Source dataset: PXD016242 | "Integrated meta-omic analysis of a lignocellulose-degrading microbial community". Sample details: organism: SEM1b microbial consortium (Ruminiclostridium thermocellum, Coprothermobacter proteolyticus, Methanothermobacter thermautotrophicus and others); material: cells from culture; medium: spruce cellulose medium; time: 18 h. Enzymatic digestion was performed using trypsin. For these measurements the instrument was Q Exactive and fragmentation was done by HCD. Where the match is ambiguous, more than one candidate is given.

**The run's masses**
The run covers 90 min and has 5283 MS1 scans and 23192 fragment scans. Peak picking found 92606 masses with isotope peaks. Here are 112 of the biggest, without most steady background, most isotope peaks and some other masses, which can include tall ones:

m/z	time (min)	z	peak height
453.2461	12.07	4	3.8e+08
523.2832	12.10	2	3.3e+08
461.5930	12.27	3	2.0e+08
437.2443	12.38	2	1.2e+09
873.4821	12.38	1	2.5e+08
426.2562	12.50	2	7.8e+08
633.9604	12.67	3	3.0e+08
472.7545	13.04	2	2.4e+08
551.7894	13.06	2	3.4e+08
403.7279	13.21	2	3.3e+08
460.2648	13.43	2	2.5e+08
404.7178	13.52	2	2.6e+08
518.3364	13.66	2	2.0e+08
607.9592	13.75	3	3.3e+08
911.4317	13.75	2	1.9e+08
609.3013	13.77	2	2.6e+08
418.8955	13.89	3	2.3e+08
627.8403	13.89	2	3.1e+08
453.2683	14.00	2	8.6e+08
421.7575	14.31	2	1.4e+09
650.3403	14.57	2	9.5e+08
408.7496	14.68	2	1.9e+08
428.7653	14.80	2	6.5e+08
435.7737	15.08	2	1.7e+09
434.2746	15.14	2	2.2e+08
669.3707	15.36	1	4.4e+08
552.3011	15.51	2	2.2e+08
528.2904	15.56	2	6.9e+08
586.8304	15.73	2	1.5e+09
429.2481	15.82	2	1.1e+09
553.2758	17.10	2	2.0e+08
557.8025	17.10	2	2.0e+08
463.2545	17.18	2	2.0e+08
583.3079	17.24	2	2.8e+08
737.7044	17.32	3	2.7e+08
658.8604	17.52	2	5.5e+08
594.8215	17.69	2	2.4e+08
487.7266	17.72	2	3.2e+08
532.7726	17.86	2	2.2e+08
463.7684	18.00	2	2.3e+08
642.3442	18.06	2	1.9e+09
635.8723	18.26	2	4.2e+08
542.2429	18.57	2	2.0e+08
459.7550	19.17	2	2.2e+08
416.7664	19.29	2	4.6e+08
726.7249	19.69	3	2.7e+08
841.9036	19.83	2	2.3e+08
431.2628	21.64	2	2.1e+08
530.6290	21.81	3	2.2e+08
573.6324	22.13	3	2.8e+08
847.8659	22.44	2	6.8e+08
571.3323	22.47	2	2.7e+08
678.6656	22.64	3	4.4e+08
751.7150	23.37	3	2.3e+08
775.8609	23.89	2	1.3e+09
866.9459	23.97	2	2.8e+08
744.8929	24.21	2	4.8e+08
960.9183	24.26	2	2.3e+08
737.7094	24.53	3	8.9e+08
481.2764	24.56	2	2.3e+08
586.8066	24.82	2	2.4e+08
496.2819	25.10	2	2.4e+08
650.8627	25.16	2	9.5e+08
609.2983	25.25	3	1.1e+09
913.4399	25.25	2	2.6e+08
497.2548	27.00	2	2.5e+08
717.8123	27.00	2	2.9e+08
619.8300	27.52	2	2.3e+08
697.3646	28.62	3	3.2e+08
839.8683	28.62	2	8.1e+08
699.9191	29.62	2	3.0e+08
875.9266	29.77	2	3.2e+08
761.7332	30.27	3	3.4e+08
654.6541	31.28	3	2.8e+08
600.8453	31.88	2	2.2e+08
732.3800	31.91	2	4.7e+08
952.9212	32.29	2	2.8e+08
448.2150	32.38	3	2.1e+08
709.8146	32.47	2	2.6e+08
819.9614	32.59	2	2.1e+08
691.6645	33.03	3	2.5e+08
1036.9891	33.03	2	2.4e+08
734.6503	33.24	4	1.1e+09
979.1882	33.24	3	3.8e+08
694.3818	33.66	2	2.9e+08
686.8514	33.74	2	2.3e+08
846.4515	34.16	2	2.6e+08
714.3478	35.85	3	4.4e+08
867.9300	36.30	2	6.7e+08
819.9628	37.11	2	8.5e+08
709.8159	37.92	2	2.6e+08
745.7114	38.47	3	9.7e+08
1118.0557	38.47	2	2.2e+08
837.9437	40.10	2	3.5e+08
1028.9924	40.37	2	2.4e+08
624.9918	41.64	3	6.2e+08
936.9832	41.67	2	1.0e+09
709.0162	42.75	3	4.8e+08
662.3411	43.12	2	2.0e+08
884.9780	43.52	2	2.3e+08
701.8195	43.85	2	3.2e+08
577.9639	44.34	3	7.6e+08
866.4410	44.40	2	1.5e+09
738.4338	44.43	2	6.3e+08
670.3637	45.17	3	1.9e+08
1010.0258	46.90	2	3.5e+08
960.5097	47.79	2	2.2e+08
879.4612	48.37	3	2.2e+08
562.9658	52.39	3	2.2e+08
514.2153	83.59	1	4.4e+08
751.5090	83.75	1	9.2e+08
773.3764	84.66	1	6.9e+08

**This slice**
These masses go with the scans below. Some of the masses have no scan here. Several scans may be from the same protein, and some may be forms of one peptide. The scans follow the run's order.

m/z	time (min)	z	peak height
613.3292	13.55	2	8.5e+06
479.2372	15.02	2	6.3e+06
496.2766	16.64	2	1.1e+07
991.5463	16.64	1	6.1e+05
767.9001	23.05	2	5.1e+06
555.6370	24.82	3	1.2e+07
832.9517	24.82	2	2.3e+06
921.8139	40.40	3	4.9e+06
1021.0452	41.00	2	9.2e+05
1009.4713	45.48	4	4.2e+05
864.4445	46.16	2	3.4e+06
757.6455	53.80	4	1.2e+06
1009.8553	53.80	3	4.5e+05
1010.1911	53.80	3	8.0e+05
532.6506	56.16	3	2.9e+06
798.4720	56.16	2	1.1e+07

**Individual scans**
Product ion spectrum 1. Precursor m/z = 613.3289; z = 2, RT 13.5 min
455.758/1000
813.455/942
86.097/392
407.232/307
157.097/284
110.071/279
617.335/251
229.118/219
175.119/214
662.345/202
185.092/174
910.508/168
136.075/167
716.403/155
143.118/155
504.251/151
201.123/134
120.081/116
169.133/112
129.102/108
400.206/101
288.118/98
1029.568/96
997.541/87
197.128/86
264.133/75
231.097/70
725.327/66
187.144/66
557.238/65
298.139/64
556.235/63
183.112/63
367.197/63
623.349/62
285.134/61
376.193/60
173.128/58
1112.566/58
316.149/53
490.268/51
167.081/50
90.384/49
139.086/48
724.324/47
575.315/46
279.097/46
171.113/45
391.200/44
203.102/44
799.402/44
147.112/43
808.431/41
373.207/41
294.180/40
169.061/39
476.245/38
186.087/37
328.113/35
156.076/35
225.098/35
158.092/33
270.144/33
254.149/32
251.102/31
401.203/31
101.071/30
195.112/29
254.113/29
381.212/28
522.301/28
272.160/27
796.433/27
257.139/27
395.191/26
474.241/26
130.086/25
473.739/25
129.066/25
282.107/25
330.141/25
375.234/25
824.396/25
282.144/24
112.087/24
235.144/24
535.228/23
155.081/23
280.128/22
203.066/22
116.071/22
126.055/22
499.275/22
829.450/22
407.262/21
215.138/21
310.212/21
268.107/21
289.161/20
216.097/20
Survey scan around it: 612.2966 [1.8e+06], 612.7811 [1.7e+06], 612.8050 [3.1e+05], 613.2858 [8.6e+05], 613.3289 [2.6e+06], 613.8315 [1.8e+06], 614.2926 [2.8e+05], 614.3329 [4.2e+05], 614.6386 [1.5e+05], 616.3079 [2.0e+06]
Top candidate: LDSPPVIQNSR - near certain
Marked peaks: Imm-L/I = 86.097, Imm-Q = 101.071, Imm-R-NH3 = 112.087, internal-SP-CO = 157.097, y1-NH3+ = 158.092, internal-SP-H2O = 167.081, internal-PV-CO = 169.133, y1+ = 175.119, internal-SP = 185.092, internal-PP = 195.112, internal-PV = 197.128, a2+ = 201.123, internal-DS = 203.066, b2+ = 229.118, internal-SPP-H2O = 264.133, internal-SPP = 282.144, internal-PPV = 294.180, b3-H2O+ = 298.139, internal-PVI = 310.212, b3+ = 316.149, internal-QNS = 330.141, y3+ = 376.193, internal-SPPV = 381.212, b4-H2O+ = 395.191, y7++ = 407.232, internal-PPVI = 407.262, y8++ = 455.758, y9-H2O++ = 490.268, y9++ = 499.275, y4+ = 504.251, y5+ = 617.335, y6+ = 716.403, y7-NH3+ = 796.433, y7+ = 813.455, y8+ = 910.508, y9+ = 997.541, y10+ = 1112.566

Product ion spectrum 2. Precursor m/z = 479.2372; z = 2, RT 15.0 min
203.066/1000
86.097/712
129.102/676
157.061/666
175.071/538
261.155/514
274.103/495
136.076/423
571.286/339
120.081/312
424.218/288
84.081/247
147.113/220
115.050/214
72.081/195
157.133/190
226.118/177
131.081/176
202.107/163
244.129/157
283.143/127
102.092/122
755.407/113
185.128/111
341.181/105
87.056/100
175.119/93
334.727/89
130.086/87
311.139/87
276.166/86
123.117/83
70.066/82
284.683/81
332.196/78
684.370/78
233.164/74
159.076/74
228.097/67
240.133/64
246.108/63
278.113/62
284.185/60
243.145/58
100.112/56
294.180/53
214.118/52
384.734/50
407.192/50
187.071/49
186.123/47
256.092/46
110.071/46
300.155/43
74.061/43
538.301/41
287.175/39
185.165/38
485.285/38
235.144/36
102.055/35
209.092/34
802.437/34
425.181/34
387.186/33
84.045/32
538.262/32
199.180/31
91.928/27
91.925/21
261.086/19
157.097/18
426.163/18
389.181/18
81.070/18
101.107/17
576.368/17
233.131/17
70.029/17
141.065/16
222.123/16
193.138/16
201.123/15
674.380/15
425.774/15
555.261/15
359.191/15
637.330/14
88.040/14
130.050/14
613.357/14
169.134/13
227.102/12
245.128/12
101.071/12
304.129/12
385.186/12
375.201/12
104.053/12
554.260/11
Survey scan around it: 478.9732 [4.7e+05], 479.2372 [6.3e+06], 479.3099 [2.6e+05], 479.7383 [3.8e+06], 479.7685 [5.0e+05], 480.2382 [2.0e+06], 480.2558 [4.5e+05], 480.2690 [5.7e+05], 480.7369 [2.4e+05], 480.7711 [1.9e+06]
Top candidate: SDALFYNK - near certain
Marked peaks: Imm-K-NH3 = 84.081, Imm-L/I = 86.097, Imm-N = 87.056, Imm-D = 88.040, Imm-K = 101.107, Imm-F = 120.081, y1-H2O+ = 129.102, y1-NH3+ = 130.086, Imm-Y = 136.076, y1+ = 147.113, internal-AL-CO = 157.133, internal-DA-CO = 159.076, a2+ = 175.071, internal-AL = 185.128, internal-DA = 187.071, b2+ = 203.066, y2-H2O+ = 243.145, y2-NH3+ = 244.129, a3+ = 246.108, b3-H2O+ = 256.092, y2+ = 261.155, b3+ = 274.103, internal-YN = 278.113, internal-FY-CO = 283.143, internal-DAL = 300.155, internal-FY = 311.139, internal-ALF = 332.196, a4+ = 359.191, b4+ = 387.186, y3-NH3+ = 407.192, y3+ = 424.218, internal-FYN = 425.181, internal-LFYN = 538.262, y4-NH3+ = 554.260, y4+ = 571.286, y5+ = 684.370, y6+ = 755.407

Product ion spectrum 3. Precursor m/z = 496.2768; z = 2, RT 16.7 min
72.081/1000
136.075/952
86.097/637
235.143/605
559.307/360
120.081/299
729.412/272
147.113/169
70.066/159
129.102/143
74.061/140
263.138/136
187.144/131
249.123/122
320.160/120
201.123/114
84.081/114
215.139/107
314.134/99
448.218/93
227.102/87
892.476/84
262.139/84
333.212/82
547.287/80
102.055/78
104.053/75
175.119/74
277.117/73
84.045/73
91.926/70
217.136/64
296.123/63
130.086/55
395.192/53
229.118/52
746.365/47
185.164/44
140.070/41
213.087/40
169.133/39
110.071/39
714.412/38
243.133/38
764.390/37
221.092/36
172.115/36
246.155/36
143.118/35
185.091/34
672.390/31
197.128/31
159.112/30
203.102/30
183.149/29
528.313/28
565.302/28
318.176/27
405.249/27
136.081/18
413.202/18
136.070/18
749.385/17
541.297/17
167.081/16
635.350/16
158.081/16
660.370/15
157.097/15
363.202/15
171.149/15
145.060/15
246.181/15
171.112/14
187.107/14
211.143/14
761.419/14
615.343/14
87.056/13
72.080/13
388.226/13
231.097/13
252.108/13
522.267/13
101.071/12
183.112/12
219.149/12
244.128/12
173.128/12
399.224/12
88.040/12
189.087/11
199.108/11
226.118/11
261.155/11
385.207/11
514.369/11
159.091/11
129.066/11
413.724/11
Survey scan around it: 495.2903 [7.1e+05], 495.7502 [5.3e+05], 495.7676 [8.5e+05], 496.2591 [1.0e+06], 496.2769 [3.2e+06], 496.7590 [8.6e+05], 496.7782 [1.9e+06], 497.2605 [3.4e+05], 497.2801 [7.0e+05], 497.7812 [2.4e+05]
Top candidate: VYGLPESVK - near certain
Marked peaks: Imm-P = 70.066, Imm-V = 72.081, Imm-E-H2O = 84.045, Imm-K-NH3 = 84.081, Imm-L/I = 86.097, Imm-E = 102.055, y1-H2O+ = 129.102, y1-NH3+ = 130.086, Imm-Y = 136.075, internal-GL-CO = 143.118, y1+ = 147.113, internal-SV-CO = 159.112, internal-GL = 171.112, internal-LP-CO = 183.149, internal-SV = 187.107, internal-PE-CO = 199.108, internal-LP = 211.143, internal-YG = 221.092, internal-PE = 227.102, a2+ = 235.143, y2+ = 246.181, b2+ = 263.138, internal-PES-H2O = 296.123, internal-PES = 314.134, b3+ = 320.160, y3+ = 333.212, internal-PESV = 413.202, y5-H2O+ = 541.297, y5+ = 559.307, y6+ = 672.390, y7+ = 729.412, b7+ = 746.365, y8+ = 892.476
Further peaks fit a co-eluting peptide: FEVSPLGNK (2+, m/z 495.77): y2+ = 261.155, b2+ = 277.117, y3+ = 318.176, y5+ = 528.313, y6+ = 615.343, y7+ = 714.412

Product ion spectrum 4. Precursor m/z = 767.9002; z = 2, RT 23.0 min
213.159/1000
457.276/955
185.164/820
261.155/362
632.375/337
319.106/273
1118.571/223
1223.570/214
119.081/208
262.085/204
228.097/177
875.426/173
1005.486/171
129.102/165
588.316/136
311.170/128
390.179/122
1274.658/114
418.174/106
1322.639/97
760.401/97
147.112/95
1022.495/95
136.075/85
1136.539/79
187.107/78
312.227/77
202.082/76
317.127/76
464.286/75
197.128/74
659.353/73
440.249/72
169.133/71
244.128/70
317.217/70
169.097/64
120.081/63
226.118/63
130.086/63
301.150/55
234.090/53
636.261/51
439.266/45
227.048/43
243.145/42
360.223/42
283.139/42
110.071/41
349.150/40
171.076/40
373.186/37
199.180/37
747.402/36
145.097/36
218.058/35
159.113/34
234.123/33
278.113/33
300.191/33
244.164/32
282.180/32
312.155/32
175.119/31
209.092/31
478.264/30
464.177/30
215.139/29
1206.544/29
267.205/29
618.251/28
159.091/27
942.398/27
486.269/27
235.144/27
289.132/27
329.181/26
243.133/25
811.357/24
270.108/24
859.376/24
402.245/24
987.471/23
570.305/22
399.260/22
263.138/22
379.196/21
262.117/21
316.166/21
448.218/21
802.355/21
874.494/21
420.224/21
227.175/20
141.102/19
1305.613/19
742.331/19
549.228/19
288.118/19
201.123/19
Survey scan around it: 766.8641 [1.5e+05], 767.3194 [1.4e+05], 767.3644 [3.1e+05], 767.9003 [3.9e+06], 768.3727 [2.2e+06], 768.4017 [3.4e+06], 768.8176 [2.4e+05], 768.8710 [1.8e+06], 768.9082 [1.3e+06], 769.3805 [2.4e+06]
Top candidate: VLVSNFDTAMPVNK - near certain
Marked peaks: Imm-F = 120.081, y1-H2O+ = 129.102, y1-NH3+ = 130.086, y1+ = 147.112, internal-VS-CO = 159.113, internal-VS-H2O = 169.097, internal-PV-CO = 169.133, a2+ = 185.164, internal-VS = 187.107, internal-PV = 197.128, internal-SN = 202.082, b2+ = 213.159, internal-NF-CO = 234.123, y2-H2O+ = 243.145, y2-NH3+ = 244.128, y2+ = 261.155, internal-NF = 262.117, internal-DTA-H2O = 270.108, internal-LVS-H2O = 282.180, internal-VSN-H2O = 283.139, internal-DTA = 288.118, internal-LVS = 300.191, internal-VSN = 301.150, internal-PVN = 311.170, b3+ = 312.227, internal-SNF = 349.150, y3+ = 360.223, b4+ = 399.260, y4-H2O+ = 439.266, y4-NH3+ = 440.249, internal-VSNF = 448.218, y4+ = 457.276, internal-SNFD = 464.177, y5+ = 588.316, y6+ = 659.353, y7+ = 760.401, y8+ = 875.426, y9+ = 1022.495, y10+ = 1136.539, y11-NH3+ = 1206.544, y11+ = 1223.570, y12-NH3+ = 1305.613, y12+ = 1322.639

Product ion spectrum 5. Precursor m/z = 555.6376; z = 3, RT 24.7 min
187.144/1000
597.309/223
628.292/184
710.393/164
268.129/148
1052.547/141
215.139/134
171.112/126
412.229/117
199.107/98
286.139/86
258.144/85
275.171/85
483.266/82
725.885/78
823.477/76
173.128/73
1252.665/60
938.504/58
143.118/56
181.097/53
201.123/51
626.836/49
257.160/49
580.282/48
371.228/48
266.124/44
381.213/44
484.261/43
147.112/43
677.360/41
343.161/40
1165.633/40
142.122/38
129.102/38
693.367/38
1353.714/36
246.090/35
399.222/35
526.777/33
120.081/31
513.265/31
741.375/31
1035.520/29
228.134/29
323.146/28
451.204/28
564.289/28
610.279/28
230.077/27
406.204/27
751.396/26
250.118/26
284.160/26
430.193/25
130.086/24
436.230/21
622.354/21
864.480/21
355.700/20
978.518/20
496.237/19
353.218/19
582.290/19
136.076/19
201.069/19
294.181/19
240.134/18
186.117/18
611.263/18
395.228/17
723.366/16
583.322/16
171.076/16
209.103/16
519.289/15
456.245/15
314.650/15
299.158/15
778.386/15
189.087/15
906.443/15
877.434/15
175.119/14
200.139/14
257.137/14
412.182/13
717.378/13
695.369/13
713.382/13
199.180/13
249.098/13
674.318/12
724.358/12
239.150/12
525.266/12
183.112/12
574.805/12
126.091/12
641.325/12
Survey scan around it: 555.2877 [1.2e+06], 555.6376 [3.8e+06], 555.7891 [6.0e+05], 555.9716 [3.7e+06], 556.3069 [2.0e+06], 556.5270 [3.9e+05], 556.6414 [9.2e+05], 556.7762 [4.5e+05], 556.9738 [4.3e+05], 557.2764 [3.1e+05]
Top candidate: TLPTSINDLLNAHQK - near certain
Marked peaks: y1-H2O+ = 129.102, y1-NH3+ = 130.086, y1+ = 147.112, internal-TS-H2O = 171.076, internal-PT-CO = 171.112, internal-SI-CO = 173.128, internal-PT-H2O = 181.097, internal-SI-H2O = 183.112, a2+ = 187.144, internal-TS = 189.087, internal-PT = 199.107, internal-IN-CO = 200.139, internal-SI = 201.123, internal-AH = 209.103, b2+ = 215.139, internal-IN = 228.134, internal-ND = 230.077, y2-H2O+ = 257.160, y2-NH3+ = 258.144, internal-HQ = 266.124, internal-PTS-H2O = 268.129, y2+ = 275.171, internal-PTS = 286.139, b3-H2O+ = 294.181, y5++ = 299.158, internal-NAH = 323.146, internal-IND = 343.161, y6++ = 355.700, b4-H2O+ = 395.228, internal-LPTS = 399.222, y3+ = 412.229, internal-SIND = 430.193, internal-LNAH = 436.230, internal-NAHQ = 451.204, internal-INDL = 456.245, y4+ = 483.266, y13+++ = 484.261, internal-PTSIN = 513.265, y9++ = 526.777, y10-NH3++ = 574.805, y5-NH3+ = 580.282, y10++ = 583.322, y5+ = 597.309, y11++ = 626.836, internal-PTSIND = 628.292, y12++ = 677.360, y6-NH3+ = 693.367, y6+ = 710.393, y13-NH3++ = 717.378, y13++ = 725.885, y7+ = 823.477, y8+ = 938.504, y9-NH3+ = 1035.520, y9+ = 1052.547, y10+ = 1165.633, y11+ = 1252.665, y12+ = 1353.714

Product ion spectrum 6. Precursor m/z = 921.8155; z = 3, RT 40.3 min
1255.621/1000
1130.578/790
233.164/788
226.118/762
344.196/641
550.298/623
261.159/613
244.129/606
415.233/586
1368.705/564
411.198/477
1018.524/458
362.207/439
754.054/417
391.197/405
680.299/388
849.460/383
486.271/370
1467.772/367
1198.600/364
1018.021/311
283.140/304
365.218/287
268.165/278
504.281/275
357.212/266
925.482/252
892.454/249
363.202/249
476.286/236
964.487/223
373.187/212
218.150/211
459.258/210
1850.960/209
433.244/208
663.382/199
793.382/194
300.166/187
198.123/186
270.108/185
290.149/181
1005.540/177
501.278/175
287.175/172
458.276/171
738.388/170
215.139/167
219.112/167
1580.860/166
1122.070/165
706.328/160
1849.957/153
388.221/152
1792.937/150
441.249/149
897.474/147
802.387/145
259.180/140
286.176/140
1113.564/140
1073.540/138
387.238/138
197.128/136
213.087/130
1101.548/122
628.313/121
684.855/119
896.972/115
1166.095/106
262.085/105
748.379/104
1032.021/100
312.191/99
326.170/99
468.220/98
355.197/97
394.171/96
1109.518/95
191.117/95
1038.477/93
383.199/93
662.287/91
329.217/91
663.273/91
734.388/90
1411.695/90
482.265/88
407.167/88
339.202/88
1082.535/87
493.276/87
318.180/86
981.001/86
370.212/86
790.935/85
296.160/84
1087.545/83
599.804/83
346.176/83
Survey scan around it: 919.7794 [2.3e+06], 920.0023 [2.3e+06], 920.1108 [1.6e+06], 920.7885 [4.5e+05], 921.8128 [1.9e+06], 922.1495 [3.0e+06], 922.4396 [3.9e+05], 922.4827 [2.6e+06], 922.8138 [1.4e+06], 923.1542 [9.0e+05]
Top candidate: FLTAAPQGQGPDIVIGPHDWLGQFAK - near certain
Marked peaks: internal-FA-CO = 191.117, internal-LT-H2O = 197.128, internal-PQ-CO = 198.123, internal-PD = 213.087, internal-LT = 215.139, y2+ = 218.150, internal-FA = 219.112, internal-PQ = 226.118, a2+ = 233.164, internal-TAA = 244.129, b2+ = 261.159, internal-IGP = 268.165, internal-GPD = 270.108, internal-PQG = 283.140, internal-LTA = 286.176, internal-PDI = 326.170, b3-H2O+ = 344.196, internal-LTAA = 357.212, b3+ = 362.207, y3+ = 365.218, internal-GPHD = 407.167, internal-PQGQ = 411.198, b4-H2O+ = 415.233, b4+ = 433.244, internal-PQGQG = 468.220, a5+ = 476.286, b5-H2O+ = 486.271, y4+ = 493.276, b5+ = 504.281, y5+ = 550.298, y10++ = 599.804, y11++ = 628.313, y6+ = 663.382, y12++ = 684.855, internal-PHDWLG = 706.328, y13++ = 734.388, y14++ = 790.935, y7+ = 849.460, y16++ = 896.972, y16++ isotope = 897.474, y17++ = 925.482, y8+ = 964.487, y18-NH3++ = 981.001, y19++ = 1018.021, y19++ isotope = 1018.524, y20-NH3++ = 1073.540, y9+ = 1101.548, y21-NH3++ = 1122.070, y21++ = 1130.578, y22++ = 1166.095, y10+ = 1198.600, y11+ = 1255.621, y12+ = 1368.705, y13+ = 1467.772, y14+ = 1580.860, y16+ = 1792.937, y17+ = 1849.957, y17+ isotope = 1850.960

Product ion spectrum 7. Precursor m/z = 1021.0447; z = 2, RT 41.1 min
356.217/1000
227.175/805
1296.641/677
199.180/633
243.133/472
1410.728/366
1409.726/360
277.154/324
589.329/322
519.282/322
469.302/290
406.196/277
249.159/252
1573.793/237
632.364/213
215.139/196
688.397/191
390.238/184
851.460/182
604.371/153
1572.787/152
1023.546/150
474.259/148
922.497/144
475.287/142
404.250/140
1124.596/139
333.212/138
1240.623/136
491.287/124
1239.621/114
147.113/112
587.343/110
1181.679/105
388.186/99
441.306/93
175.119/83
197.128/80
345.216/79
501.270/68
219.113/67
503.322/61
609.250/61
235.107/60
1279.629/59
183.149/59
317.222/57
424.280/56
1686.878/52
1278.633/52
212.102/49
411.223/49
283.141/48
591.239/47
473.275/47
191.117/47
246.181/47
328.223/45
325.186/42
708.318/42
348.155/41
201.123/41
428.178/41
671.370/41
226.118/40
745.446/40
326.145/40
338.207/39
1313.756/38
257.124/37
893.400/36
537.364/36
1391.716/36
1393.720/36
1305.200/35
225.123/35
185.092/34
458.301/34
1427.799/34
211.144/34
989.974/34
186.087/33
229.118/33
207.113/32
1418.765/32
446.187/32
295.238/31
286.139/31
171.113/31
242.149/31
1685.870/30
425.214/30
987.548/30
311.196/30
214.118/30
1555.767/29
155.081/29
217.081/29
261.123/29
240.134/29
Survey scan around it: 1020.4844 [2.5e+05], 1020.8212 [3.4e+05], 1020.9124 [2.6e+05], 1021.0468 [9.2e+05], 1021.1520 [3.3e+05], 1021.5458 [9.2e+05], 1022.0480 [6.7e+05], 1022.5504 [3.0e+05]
Top candidate: LLELYIGDTTAYVNAASVK - near certain
Marked peaks: y1+ = 147.113, internal-IG = 171.113, internal-NA = 186.087, a2+ = 199.180, internal-AY-CO = 207.113, internal-VN = 214.118, internal-LE-CO = 215.139, internal-DT = 217.081, internal-LE-H2O = 225.123, b2+ = 227.175, internal-AY = 235.107, internal-LE = 243.133, y2+ = 246.181, internal-LY-CO = 249.159, internal-NAA = 257.124, internal-LY = 277.154, internal-IGD = 286.139, a3+ = 328.223, y3+ = 333.212, b3-H2O+ = 338.207, b3+ = 356.217, internal-ELY-H2O = 388.186, internal-LYI = 390.238, y4+ = 404.250, internal-ELY = 406.196, a4+ = 441.306, b4+ = 469.302, y5+ = 475.287, internal-LELY = 519.282, y6+ = 589.329, a5+ = 604.371, b5+ = 632.364, y7-NH3+ = 671.370, y7+ = 688.397, b6+ = 745.446, y8+ = 851.460, y9+ = 922.497, y10+ = 1023.546, y11+ = 1124.596, y12+ = 1239.621, y12+ isotope = 1240.623, y13-H2O+ = 1278.633, y13-H2O+ isotope = 1279.629, y13+ = 1296.641, y14-H2O+ = 1391.716, y14+ = 1409.726, y14+ isotope = 1410.728, y15-NH3+ = 1555.767, y15+ = 1572.787, y15+ isotope = 1573.793, y16+ = 1685.870, y16+ isotope = 1686.878

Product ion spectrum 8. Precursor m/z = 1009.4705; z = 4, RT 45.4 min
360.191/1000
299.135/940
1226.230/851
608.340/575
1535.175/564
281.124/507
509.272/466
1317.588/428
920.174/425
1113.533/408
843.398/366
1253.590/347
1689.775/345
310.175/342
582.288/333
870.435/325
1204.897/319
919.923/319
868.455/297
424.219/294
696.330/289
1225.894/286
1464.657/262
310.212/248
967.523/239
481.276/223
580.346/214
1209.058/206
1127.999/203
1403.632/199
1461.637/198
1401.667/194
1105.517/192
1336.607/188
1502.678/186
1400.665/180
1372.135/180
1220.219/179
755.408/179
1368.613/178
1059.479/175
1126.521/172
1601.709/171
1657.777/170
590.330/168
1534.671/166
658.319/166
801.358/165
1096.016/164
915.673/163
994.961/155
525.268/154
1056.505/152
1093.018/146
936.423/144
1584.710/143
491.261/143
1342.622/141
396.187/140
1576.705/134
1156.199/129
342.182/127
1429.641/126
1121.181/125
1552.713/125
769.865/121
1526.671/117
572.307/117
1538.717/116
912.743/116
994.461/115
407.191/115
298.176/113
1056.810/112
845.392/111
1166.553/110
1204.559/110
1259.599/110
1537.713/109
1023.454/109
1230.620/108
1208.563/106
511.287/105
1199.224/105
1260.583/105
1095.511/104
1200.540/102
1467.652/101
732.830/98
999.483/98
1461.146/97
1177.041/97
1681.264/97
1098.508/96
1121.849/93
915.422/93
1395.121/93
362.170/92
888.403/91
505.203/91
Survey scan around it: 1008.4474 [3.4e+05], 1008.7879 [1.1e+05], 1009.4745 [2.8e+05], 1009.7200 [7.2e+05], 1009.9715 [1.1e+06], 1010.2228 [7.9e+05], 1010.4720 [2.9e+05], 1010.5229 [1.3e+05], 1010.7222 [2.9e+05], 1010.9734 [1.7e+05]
Top candidate: YPVPGGSPLVFNAGDFYHESWLHFGM[Oxidation]GGGVFNGTNYK - near certain
Marked peaks: internal-SPL = 298.176, internal-PGGS = 299.135, y2+ = 310.175, internal-PLV = 310.212, b3-H2O+ = 342.182, b3+ = 360.191, internal-PGGSP = 396.187, y3-NH3+ = 407.191, y3+ = 424.219, internal-PGGSPL = 509.272, y4+ = 525.268, y5+ = 582.288, b7+ = 658.319, y6+ = 696.330, y14++ = 732.830, y15++ = 801.358, y7+ = 843.398, b9+ = 868.455, y24+++ = 912.743, y25+++ = 936.423, b10+ = 967.523, y18++ = 994.461, y18++ isotope = 994.961, y9+ = 999.483, y27+++ = 1023.454, y10+ = 1056.505, b20-NH3++ = 1059.479, y11-H2O+ = 1095.511, y11+ = 1113.533, y30+++ = 1126.521, y21-NH3++ = 1200.540, b34+++ = 1204.559, b34+++ isotope = 1204.897, b22-H2O++ = 1208.563, b22-H2O++ isotope = 1209.058, y34+++ = 1225.894, y34+++ isotope = 1226.230, y13-CH4SO+ = 1253.590, y12+ = 1260.583, y13+ = 1317.588, y24-CH4SO++ = 1336.607, y24++ = 1368.613, y25-H2O++ = 1395.121, y14-CH4SO+ = 1400.665, y14-CH4SO+ isotope = 1401.667, y26++ = 1461.146, y26++ isotope = 1461.637, y14+ = 1464.657, y27-CH4SO++ = 1502.678, y27++ = 1534.671, y27++ isotope = 1535.175, y15-CH4SO+ = 1537.713, y15-CH4SO+ isotope = 1538.717, y15+ = 1601.709

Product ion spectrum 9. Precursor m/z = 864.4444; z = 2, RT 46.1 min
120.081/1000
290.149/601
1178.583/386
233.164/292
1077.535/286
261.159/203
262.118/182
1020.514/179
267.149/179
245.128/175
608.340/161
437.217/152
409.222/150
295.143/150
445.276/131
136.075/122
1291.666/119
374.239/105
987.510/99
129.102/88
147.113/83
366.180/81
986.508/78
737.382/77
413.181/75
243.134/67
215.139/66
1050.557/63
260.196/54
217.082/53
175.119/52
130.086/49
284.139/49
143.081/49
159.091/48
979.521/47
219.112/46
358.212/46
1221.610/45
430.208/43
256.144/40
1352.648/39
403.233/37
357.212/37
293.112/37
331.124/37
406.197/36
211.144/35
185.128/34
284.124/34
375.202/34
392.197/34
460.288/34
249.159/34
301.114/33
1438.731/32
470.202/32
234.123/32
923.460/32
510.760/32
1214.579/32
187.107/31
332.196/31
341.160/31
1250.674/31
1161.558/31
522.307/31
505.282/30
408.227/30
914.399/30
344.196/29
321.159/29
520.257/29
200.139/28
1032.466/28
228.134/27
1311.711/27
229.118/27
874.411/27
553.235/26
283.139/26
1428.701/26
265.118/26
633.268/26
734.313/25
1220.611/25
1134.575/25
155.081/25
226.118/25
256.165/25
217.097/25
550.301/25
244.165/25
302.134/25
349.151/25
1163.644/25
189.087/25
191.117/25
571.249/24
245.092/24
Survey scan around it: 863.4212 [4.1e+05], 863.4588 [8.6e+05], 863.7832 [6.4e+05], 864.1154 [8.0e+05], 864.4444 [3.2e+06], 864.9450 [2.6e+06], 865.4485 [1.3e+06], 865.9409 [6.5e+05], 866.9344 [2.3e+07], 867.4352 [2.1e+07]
Top candidate: AAFFITGPWEYANLK - near certain
Marked peaks: Imm-F = 120.081, y1-H2O+ = 129.102, y1-NH3+ = 130.086, Imm-Y = 136.075, b2+ = 143.081, y1+ = 147.113, internal-GP = 155.081, Imm-W = 159.091, internal-AF-CO = 191.117, internal-NL-CO = 200.139, internal-IT = 215.139, internal-AF = 219.112, internal-NL = 228.134, internal-FI-CO = 233.164, internal-PW-CO = 256.144, y2+ = 260.196, internal-FI = 261.159, internal-EY-CO = 265.118, internal-FF-CO = 267.149, internal-PW = 284.139, b3+ = 290.149, internal-EY = 293.112, internal-FF = 295.143, internal-GPW = 341.160, internal-YAN = 349.151, y3-NH3+ = 357.212, internal-AFF = 366.180, y3+ = 374.239, internal-FFI = 408.227, a4+ = 409.222, internal-PWE = 413.181, b4+ = 437.217, y4+ = 445.276, internal-GPWE = 470.202, y8++ = 510.760, a5+ = 522.307, b5+ = 550.301, y5+ = 608.340, y6+ = 737.382, y7+ = 923.460, y8+ = 1020.514, y9+ = 1077.535, y10-NH3+ = 1161.558, y10+ = 1178.583, y11+ = 1291.666, y12+ = 1438.731

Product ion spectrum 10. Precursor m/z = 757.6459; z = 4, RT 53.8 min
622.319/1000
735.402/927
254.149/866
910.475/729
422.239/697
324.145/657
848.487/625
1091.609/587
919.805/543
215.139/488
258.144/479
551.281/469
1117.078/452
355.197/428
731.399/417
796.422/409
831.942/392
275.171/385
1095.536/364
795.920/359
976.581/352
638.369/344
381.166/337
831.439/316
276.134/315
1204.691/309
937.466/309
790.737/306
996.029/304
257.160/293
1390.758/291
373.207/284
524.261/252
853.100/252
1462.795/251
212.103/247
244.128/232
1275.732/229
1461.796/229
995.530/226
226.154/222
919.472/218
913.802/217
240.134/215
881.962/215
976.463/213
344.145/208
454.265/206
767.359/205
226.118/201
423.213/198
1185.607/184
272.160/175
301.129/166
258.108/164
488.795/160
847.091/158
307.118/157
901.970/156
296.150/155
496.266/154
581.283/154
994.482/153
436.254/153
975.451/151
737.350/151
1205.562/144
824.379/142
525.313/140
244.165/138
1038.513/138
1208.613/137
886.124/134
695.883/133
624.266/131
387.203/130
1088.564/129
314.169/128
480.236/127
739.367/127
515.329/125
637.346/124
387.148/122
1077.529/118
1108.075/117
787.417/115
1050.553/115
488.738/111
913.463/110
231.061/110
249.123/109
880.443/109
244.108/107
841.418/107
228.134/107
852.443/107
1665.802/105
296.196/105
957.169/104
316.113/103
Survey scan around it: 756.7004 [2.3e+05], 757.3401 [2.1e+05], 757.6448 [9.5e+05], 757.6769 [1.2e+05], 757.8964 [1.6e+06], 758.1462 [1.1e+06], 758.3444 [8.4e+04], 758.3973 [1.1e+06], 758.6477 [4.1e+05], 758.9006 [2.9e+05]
Top candidate: GTITVWHGWGLGTAEADALDKIIAEFQK - near certain
Marked peaks: internal-TI = 215.139, internal-GLG = 228.134, internal-GW = 244.108, internal-DK = 244.128, a3+ = 244.165, b3-H2O+ = 254.149, y2-H2O+ = 257.160, internal-ADA = 258.108, y2-NH3+ = 258.144, b3+ = 272.160, y2+ = 275.171, internal-FQ = 276.134, internal-WH-CO = 296.150, internal-GWG = 301.129, internal-IAE = 314.169, internal-EAD = 316.113, internal-WH = 324.145, b4-H2O+ = 355.197, b4+ = 373.207, internal-WHG = 381.166, internal-AEAD = 387.148, internal-TVW = 387.203, y3+ = 422.239, internal-VWH = 423.213, b5-H2O+ = 454.265, internal-VWHG = 480.236, y8++ = 488.795, internal-TVWH = 524.261, y4+ = 551.281, y5+ = 622.319, y11++ = 638.369, y12++ = 695.883, y13++ = 731.399, y6+ = 735.402, y22+++ = 790.737, y14++ = 795.920, y14++ isotope = 796.422, y15++ = 831.439, y15++ isotope = 831.942, y7+ = 848.487, b8+ = 852.443, y16++ = 881.962, y17++ = 910.475, y25+++ = 919.472, y25+++ isotope = 919.805, y26+++ = 957.169, y8+ = 976.581, y19++ = 995.530, y19++ isotope = 996.029, b9+ = 1038.513, b10-H2O+ = 1077.529, y20++ = 1088.564, y9+ = 1091.609, b10+ = 1095.536, y21-H2O++ = 1108.075, y21++ = 1117.078, y22++ = 1185.607, y10+ = 1204.691, b11+ = 1208.613, y11+ = 1275.732, y12+ = 1390.758, y13+ = 1461.796, y13+ isotope = 1462.795

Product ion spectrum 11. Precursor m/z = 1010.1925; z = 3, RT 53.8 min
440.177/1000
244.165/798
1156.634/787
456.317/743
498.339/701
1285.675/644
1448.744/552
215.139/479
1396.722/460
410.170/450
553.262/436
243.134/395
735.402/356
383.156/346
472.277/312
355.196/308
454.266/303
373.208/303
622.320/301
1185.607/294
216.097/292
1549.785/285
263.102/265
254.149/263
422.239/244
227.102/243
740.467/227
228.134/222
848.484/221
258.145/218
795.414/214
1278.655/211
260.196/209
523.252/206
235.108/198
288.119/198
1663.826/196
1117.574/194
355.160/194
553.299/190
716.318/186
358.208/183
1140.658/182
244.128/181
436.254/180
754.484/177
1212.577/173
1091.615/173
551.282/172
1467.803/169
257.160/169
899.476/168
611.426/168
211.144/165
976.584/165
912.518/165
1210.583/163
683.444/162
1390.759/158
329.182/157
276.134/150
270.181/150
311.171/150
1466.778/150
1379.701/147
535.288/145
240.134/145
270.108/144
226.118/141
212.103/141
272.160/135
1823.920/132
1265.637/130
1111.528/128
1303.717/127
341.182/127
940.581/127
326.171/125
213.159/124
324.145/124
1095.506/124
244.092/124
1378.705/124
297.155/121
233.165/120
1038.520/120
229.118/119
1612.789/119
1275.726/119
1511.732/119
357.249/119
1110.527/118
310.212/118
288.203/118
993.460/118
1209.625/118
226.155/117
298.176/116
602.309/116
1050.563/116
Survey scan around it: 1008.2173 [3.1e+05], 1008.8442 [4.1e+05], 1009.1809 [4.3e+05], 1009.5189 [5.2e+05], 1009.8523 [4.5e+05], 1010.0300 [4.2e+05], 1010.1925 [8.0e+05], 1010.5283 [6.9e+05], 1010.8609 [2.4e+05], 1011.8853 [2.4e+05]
Top candidate: GTITVWHGWGLGTAEADALDKIIAEFQK with an M+1 precursor - near certain
Marked peaks: internal-GLG = 228.134, a3+ = 244.165, b3-H2O+ = 254.149, y2-H2O+ = 257.160, y2-NH3+ = 258.145, b3+ = 272.160, internal-GLGT = 329.182, b4-H2O+ = 355.196, b4+ = 373.208, y3+ = 422.239, b5-H2O+ = 454.266, b5+ = 472.277, y4+ = 551.282, y5+ = 622.320, y6+ = 735.402, b7+ = 795.414, y7+ = 848.484, y8+ = 976.584, b9+ = 1038.520, y9+ = 1091.615, y22++ = 1185.607, b12+ = 1265.637, y11+ = 1275.726, y23++ = 1278.655, y25++ = 1378.705, y12+ = 1390.759

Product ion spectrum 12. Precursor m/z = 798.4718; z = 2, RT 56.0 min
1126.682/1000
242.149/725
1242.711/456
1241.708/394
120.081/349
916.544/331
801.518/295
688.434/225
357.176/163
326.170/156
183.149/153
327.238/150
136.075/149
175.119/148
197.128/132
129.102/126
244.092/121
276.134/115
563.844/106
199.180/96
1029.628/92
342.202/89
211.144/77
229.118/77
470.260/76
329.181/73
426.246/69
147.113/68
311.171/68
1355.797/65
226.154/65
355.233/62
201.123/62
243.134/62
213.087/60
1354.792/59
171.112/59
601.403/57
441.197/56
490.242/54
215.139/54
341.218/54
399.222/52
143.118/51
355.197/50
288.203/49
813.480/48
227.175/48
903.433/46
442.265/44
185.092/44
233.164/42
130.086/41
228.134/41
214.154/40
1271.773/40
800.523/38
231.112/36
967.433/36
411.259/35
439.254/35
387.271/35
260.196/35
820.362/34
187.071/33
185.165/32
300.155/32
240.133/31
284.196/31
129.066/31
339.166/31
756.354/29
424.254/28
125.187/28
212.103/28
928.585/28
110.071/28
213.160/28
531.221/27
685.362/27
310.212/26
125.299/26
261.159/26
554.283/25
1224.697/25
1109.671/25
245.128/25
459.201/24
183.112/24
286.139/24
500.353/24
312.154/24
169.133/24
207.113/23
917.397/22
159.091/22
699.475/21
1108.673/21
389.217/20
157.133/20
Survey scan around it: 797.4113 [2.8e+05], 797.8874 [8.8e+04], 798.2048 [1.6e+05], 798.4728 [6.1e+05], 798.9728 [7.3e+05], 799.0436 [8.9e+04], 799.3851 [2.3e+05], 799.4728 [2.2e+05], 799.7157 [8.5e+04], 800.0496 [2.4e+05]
Top candidate: AGLIDPISISELVLR - near certain
Marked peaks: b2+ = 129.066, y1+ = 175.119, a3+ = 214.154, b3+ = 242.149, internal-GLI = 284.196, y2+ = 288.203, internal-IDP = 326.170, a4+ = 327.238, internal-LID = 342.202, b4+ = 355.233, y3+ = 387.271, internal-GLID = 399.222, internal-PISI = 411.259, internal-LIDP = 439.254, a5+ = 442.265, b5+ = 470.260, y4+ = 500.353, y10++ = 563.844, y8+ = 916.544, y9+ = 1029.628, y10-H2O+ = 1108.673, y10-H2O+ isotope = 1109.671, y10+ = 1126.682, y11+ = 1241.708, y11+ isotope = 1242.711, y12+ = 1354.792, y12+ isotope = 1355.797

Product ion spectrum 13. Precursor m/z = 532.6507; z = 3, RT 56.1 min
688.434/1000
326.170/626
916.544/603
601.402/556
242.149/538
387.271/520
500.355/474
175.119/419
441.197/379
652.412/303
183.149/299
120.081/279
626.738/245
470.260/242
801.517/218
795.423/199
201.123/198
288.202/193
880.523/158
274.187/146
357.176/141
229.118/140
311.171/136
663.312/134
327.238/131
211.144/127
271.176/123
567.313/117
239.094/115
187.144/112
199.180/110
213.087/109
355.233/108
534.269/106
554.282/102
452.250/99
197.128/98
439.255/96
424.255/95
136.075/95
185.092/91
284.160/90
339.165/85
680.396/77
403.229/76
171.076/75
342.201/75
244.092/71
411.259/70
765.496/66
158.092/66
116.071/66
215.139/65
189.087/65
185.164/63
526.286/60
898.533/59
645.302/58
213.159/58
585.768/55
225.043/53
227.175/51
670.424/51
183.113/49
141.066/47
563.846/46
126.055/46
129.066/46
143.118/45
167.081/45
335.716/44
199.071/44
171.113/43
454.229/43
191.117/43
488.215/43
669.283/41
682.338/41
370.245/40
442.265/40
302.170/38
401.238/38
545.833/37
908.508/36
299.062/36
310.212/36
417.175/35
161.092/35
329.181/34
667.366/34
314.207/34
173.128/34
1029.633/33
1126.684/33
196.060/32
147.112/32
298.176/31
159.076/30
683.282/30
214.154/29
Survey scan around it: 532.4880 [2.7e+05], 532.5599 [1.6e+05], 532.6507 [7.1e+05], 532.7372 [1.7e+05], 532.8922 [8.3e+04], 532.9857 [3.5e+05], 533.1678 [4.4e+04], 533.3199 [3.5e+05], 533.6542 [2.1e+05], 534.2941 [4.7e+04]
The same neutral mass as scan 12, at another charge and at about the same time. Recurring here: scan 12's y1+, y2+, y3+, y4+, y8+, y9+, y10+ and y10++.
Top candidate: AGLIDPISISELVLR - near certain
Marked peaks: b2+ = 129.066, y1-NH3+ = 158.092, y1+ = 175.119, a3+ = 214.154, b3+ = 242.149, y2-NH3+ = 271.176, y2+ = 288.202, internal-PIS = 298.176, internal-ISI = 314.207, internal-IDP = 326.170, a4+ = 327.238, internal-LID = 342.201, b4+ = 355.233, y3-NH3+ = 370.245, y3+ = 387.271, internal-ISIS = 401.238, internal-PISI = 411.259, internal-LIDP = 439.255, a5+ = 442.265, b5-H2O+ = 452.250, b5+ = 470.260, y4+ = 500.355, y10++ = 563.846, b6+ = 567.313, b7+ = 680.396, y8-H2O+ = 898.533, y8+ = 916.544, y9+ = 1029.633, y10+ = 1126.684

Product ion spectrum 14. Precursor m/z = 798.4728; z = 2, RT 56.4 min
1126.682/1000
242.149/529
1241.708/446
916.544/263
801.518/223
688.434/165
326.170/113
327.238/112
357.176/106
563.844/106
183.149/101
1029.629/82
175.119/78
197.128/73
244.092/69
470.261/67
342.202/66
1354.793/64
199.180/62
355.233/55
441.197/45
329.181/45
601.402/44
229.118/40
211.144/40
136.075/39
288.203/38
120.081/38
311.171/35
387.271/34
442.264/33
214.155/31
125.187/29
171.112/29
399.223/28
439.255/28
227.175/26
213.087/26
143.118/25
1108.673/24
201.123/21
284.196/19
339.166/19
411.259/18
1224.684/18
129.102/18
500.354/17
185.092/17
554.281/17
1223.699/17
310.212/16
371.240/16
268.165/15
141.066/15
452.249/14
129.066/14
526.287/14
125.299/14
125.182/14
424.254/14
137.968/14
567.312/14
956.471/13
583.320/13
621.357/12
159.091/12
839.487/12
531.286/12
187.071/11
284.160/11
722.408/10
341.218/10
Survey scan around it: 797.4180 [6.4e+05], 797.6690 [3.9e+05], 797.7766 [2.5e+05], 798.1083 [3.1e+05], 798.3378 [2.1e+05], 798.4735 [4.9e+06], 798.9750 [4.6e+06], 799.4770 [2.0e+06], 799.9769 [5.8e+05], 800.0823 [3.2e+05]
The same neutral mass as scan 13, in a different charge state and at about the same time. Shared peaks include scan 13's y1+, y2+, y3+, y4+, y8+, y9+, y10+ and y10++.
Top candidate: AGLIDPISISELVLR - near certain
Marked peaks: b2+ = 129.066, internal-GL-CO = 143.118, internal-GL = 171.112, y1+ = 175.119, internal-PI-CO = 183.149, internal-DP-CO = 185.092, internal-LI-CO = 199.180, internal-IS = 201.123, internal-PI = 211.144, internal-DP = 213.087, a3+ = 214.155, internal-LI = 227.175, internal-ID = 229.118, b3+ = 242.149, internal-GLI = 284.196, y2+ = 288.203, internal-IDP = 326.170, a4+ = 327.238, internal-LID = 342.202, b4+ = 355.233, y3+ = 387.271, internal-GLID = 399.223, internal-PISI = 411.259, internal-LIDP = 439.255, a5+ = 442.264, b5-H2O+ = 452.249, b5+ = 470.261, y4+ = 500.354, y10++ = 563.844, b6+ = 567.312, y11++ = 621.357, y8+ = 916.544, y9+ = 1029.629, y10-H2O+ = 1108.673, y10+ = 1126.682, y11-H2O+ = 1223.699, y11-NH3+ = 1224.684, y11+ = 1241.708, y12+ = 1354.793

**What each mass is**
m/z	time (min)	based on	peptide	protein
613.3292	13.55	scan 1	LDSPPVIQNSR	Maltose ABC transporter, periplasmic maltose-binding protein (B5Y6P4)
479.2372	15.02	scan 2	SDALFYNK	Maltose ABC transporter, periplasmic maltose-binding protein (B5Y6P4)
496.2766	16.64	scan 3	VYGLPESVK	Maltose ABC transporter, periplasmic maltose-binding protein (B5Y6P4)
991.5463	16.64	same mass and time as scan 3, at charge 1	VYGLPESVK	Maltose ABC transporter, periplasmic maltose-binding protein (B5Y6P4)
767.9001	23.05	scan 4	VLVSNFDTAMPVNK	Maltose ABC transporter, periplasmic maltose-binding protein (B5Y6P4)
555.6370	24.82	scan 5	TLPTSINDLLNAHQK	Maltose ABC transporter, periplasmic maltose-binding protein (B5Y6P4)
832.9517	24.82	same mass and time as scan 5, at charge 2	TLPTSINDLLNAHQK	Maltose ABC transporter, periplasmic maltose-binding protein (B5Y6P4)
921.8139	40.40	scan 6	FLTAAPQGQGPDIVIGPHDWLGQFAK	Maltose ABC transporter, periplasmic maltose-binding protein (B5Y6P4)
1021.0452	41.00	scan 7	LLELYIGDTTAYVNAASVK	Maltose ABC transporter, periplasmic maltose-binding protein (B5Y6P4)
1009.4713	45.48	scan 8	YPVPGGSPLVFNAGDFYHESWLHFGM[Oxidation]GGGVFNGTNYK	Maltose ABC transporter, periplasmic maltose-binding protein (B5Y6P4)
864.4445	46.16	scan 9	AAFFITGPWEYANLK	Maltose ABC transporter, periplasmic maltose-binding protein (B5Y6P4)
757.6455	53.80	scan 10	GTITVWHGWGLGTAEADALDKIIAEFQK	Maltose ABC transporter, periplasmic maltose-binding protein (B5Y6P4)
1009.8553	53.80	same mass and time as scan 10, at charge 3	GTITVWHGWGLGTAEADALDKIIAEFQK	Maltose ABC transporter, periplasmic maltose-binding protein (B5Y6P4)
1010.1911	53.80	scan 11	GTITVWHGWGLGTAEADALDKIIAEFQK with an M+1 precursor	Maltose ABC transporter, periplasmic maltose-binding protein (B5Y6P4)
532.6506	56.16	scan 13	AGLIDPISISELVLR	Maltose ABC transporter, periplasmic maltose-binding protein (B5Y6P4)
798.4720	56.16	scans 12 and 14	AGLIDPISISELVLR	Maltose ABC transporter, periplasmic maltose-binding protein (B5Y6P4)

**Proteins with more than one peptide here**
- Scans 1, 2, 3, 4, 5, 6, 7, 8, 9, 10, 11, 12, 13 and 14: 11 peptides of Maltose ABC transporter, periplasmic maltose-binding protein (COPRO5265_0069, B5Y6P4, Coprothermobacter proteolyticus). These scans cover residues 30-59, 146-159, 163-190, 211-251, 268-284, 289-340 and 385-399 of its 540 residues.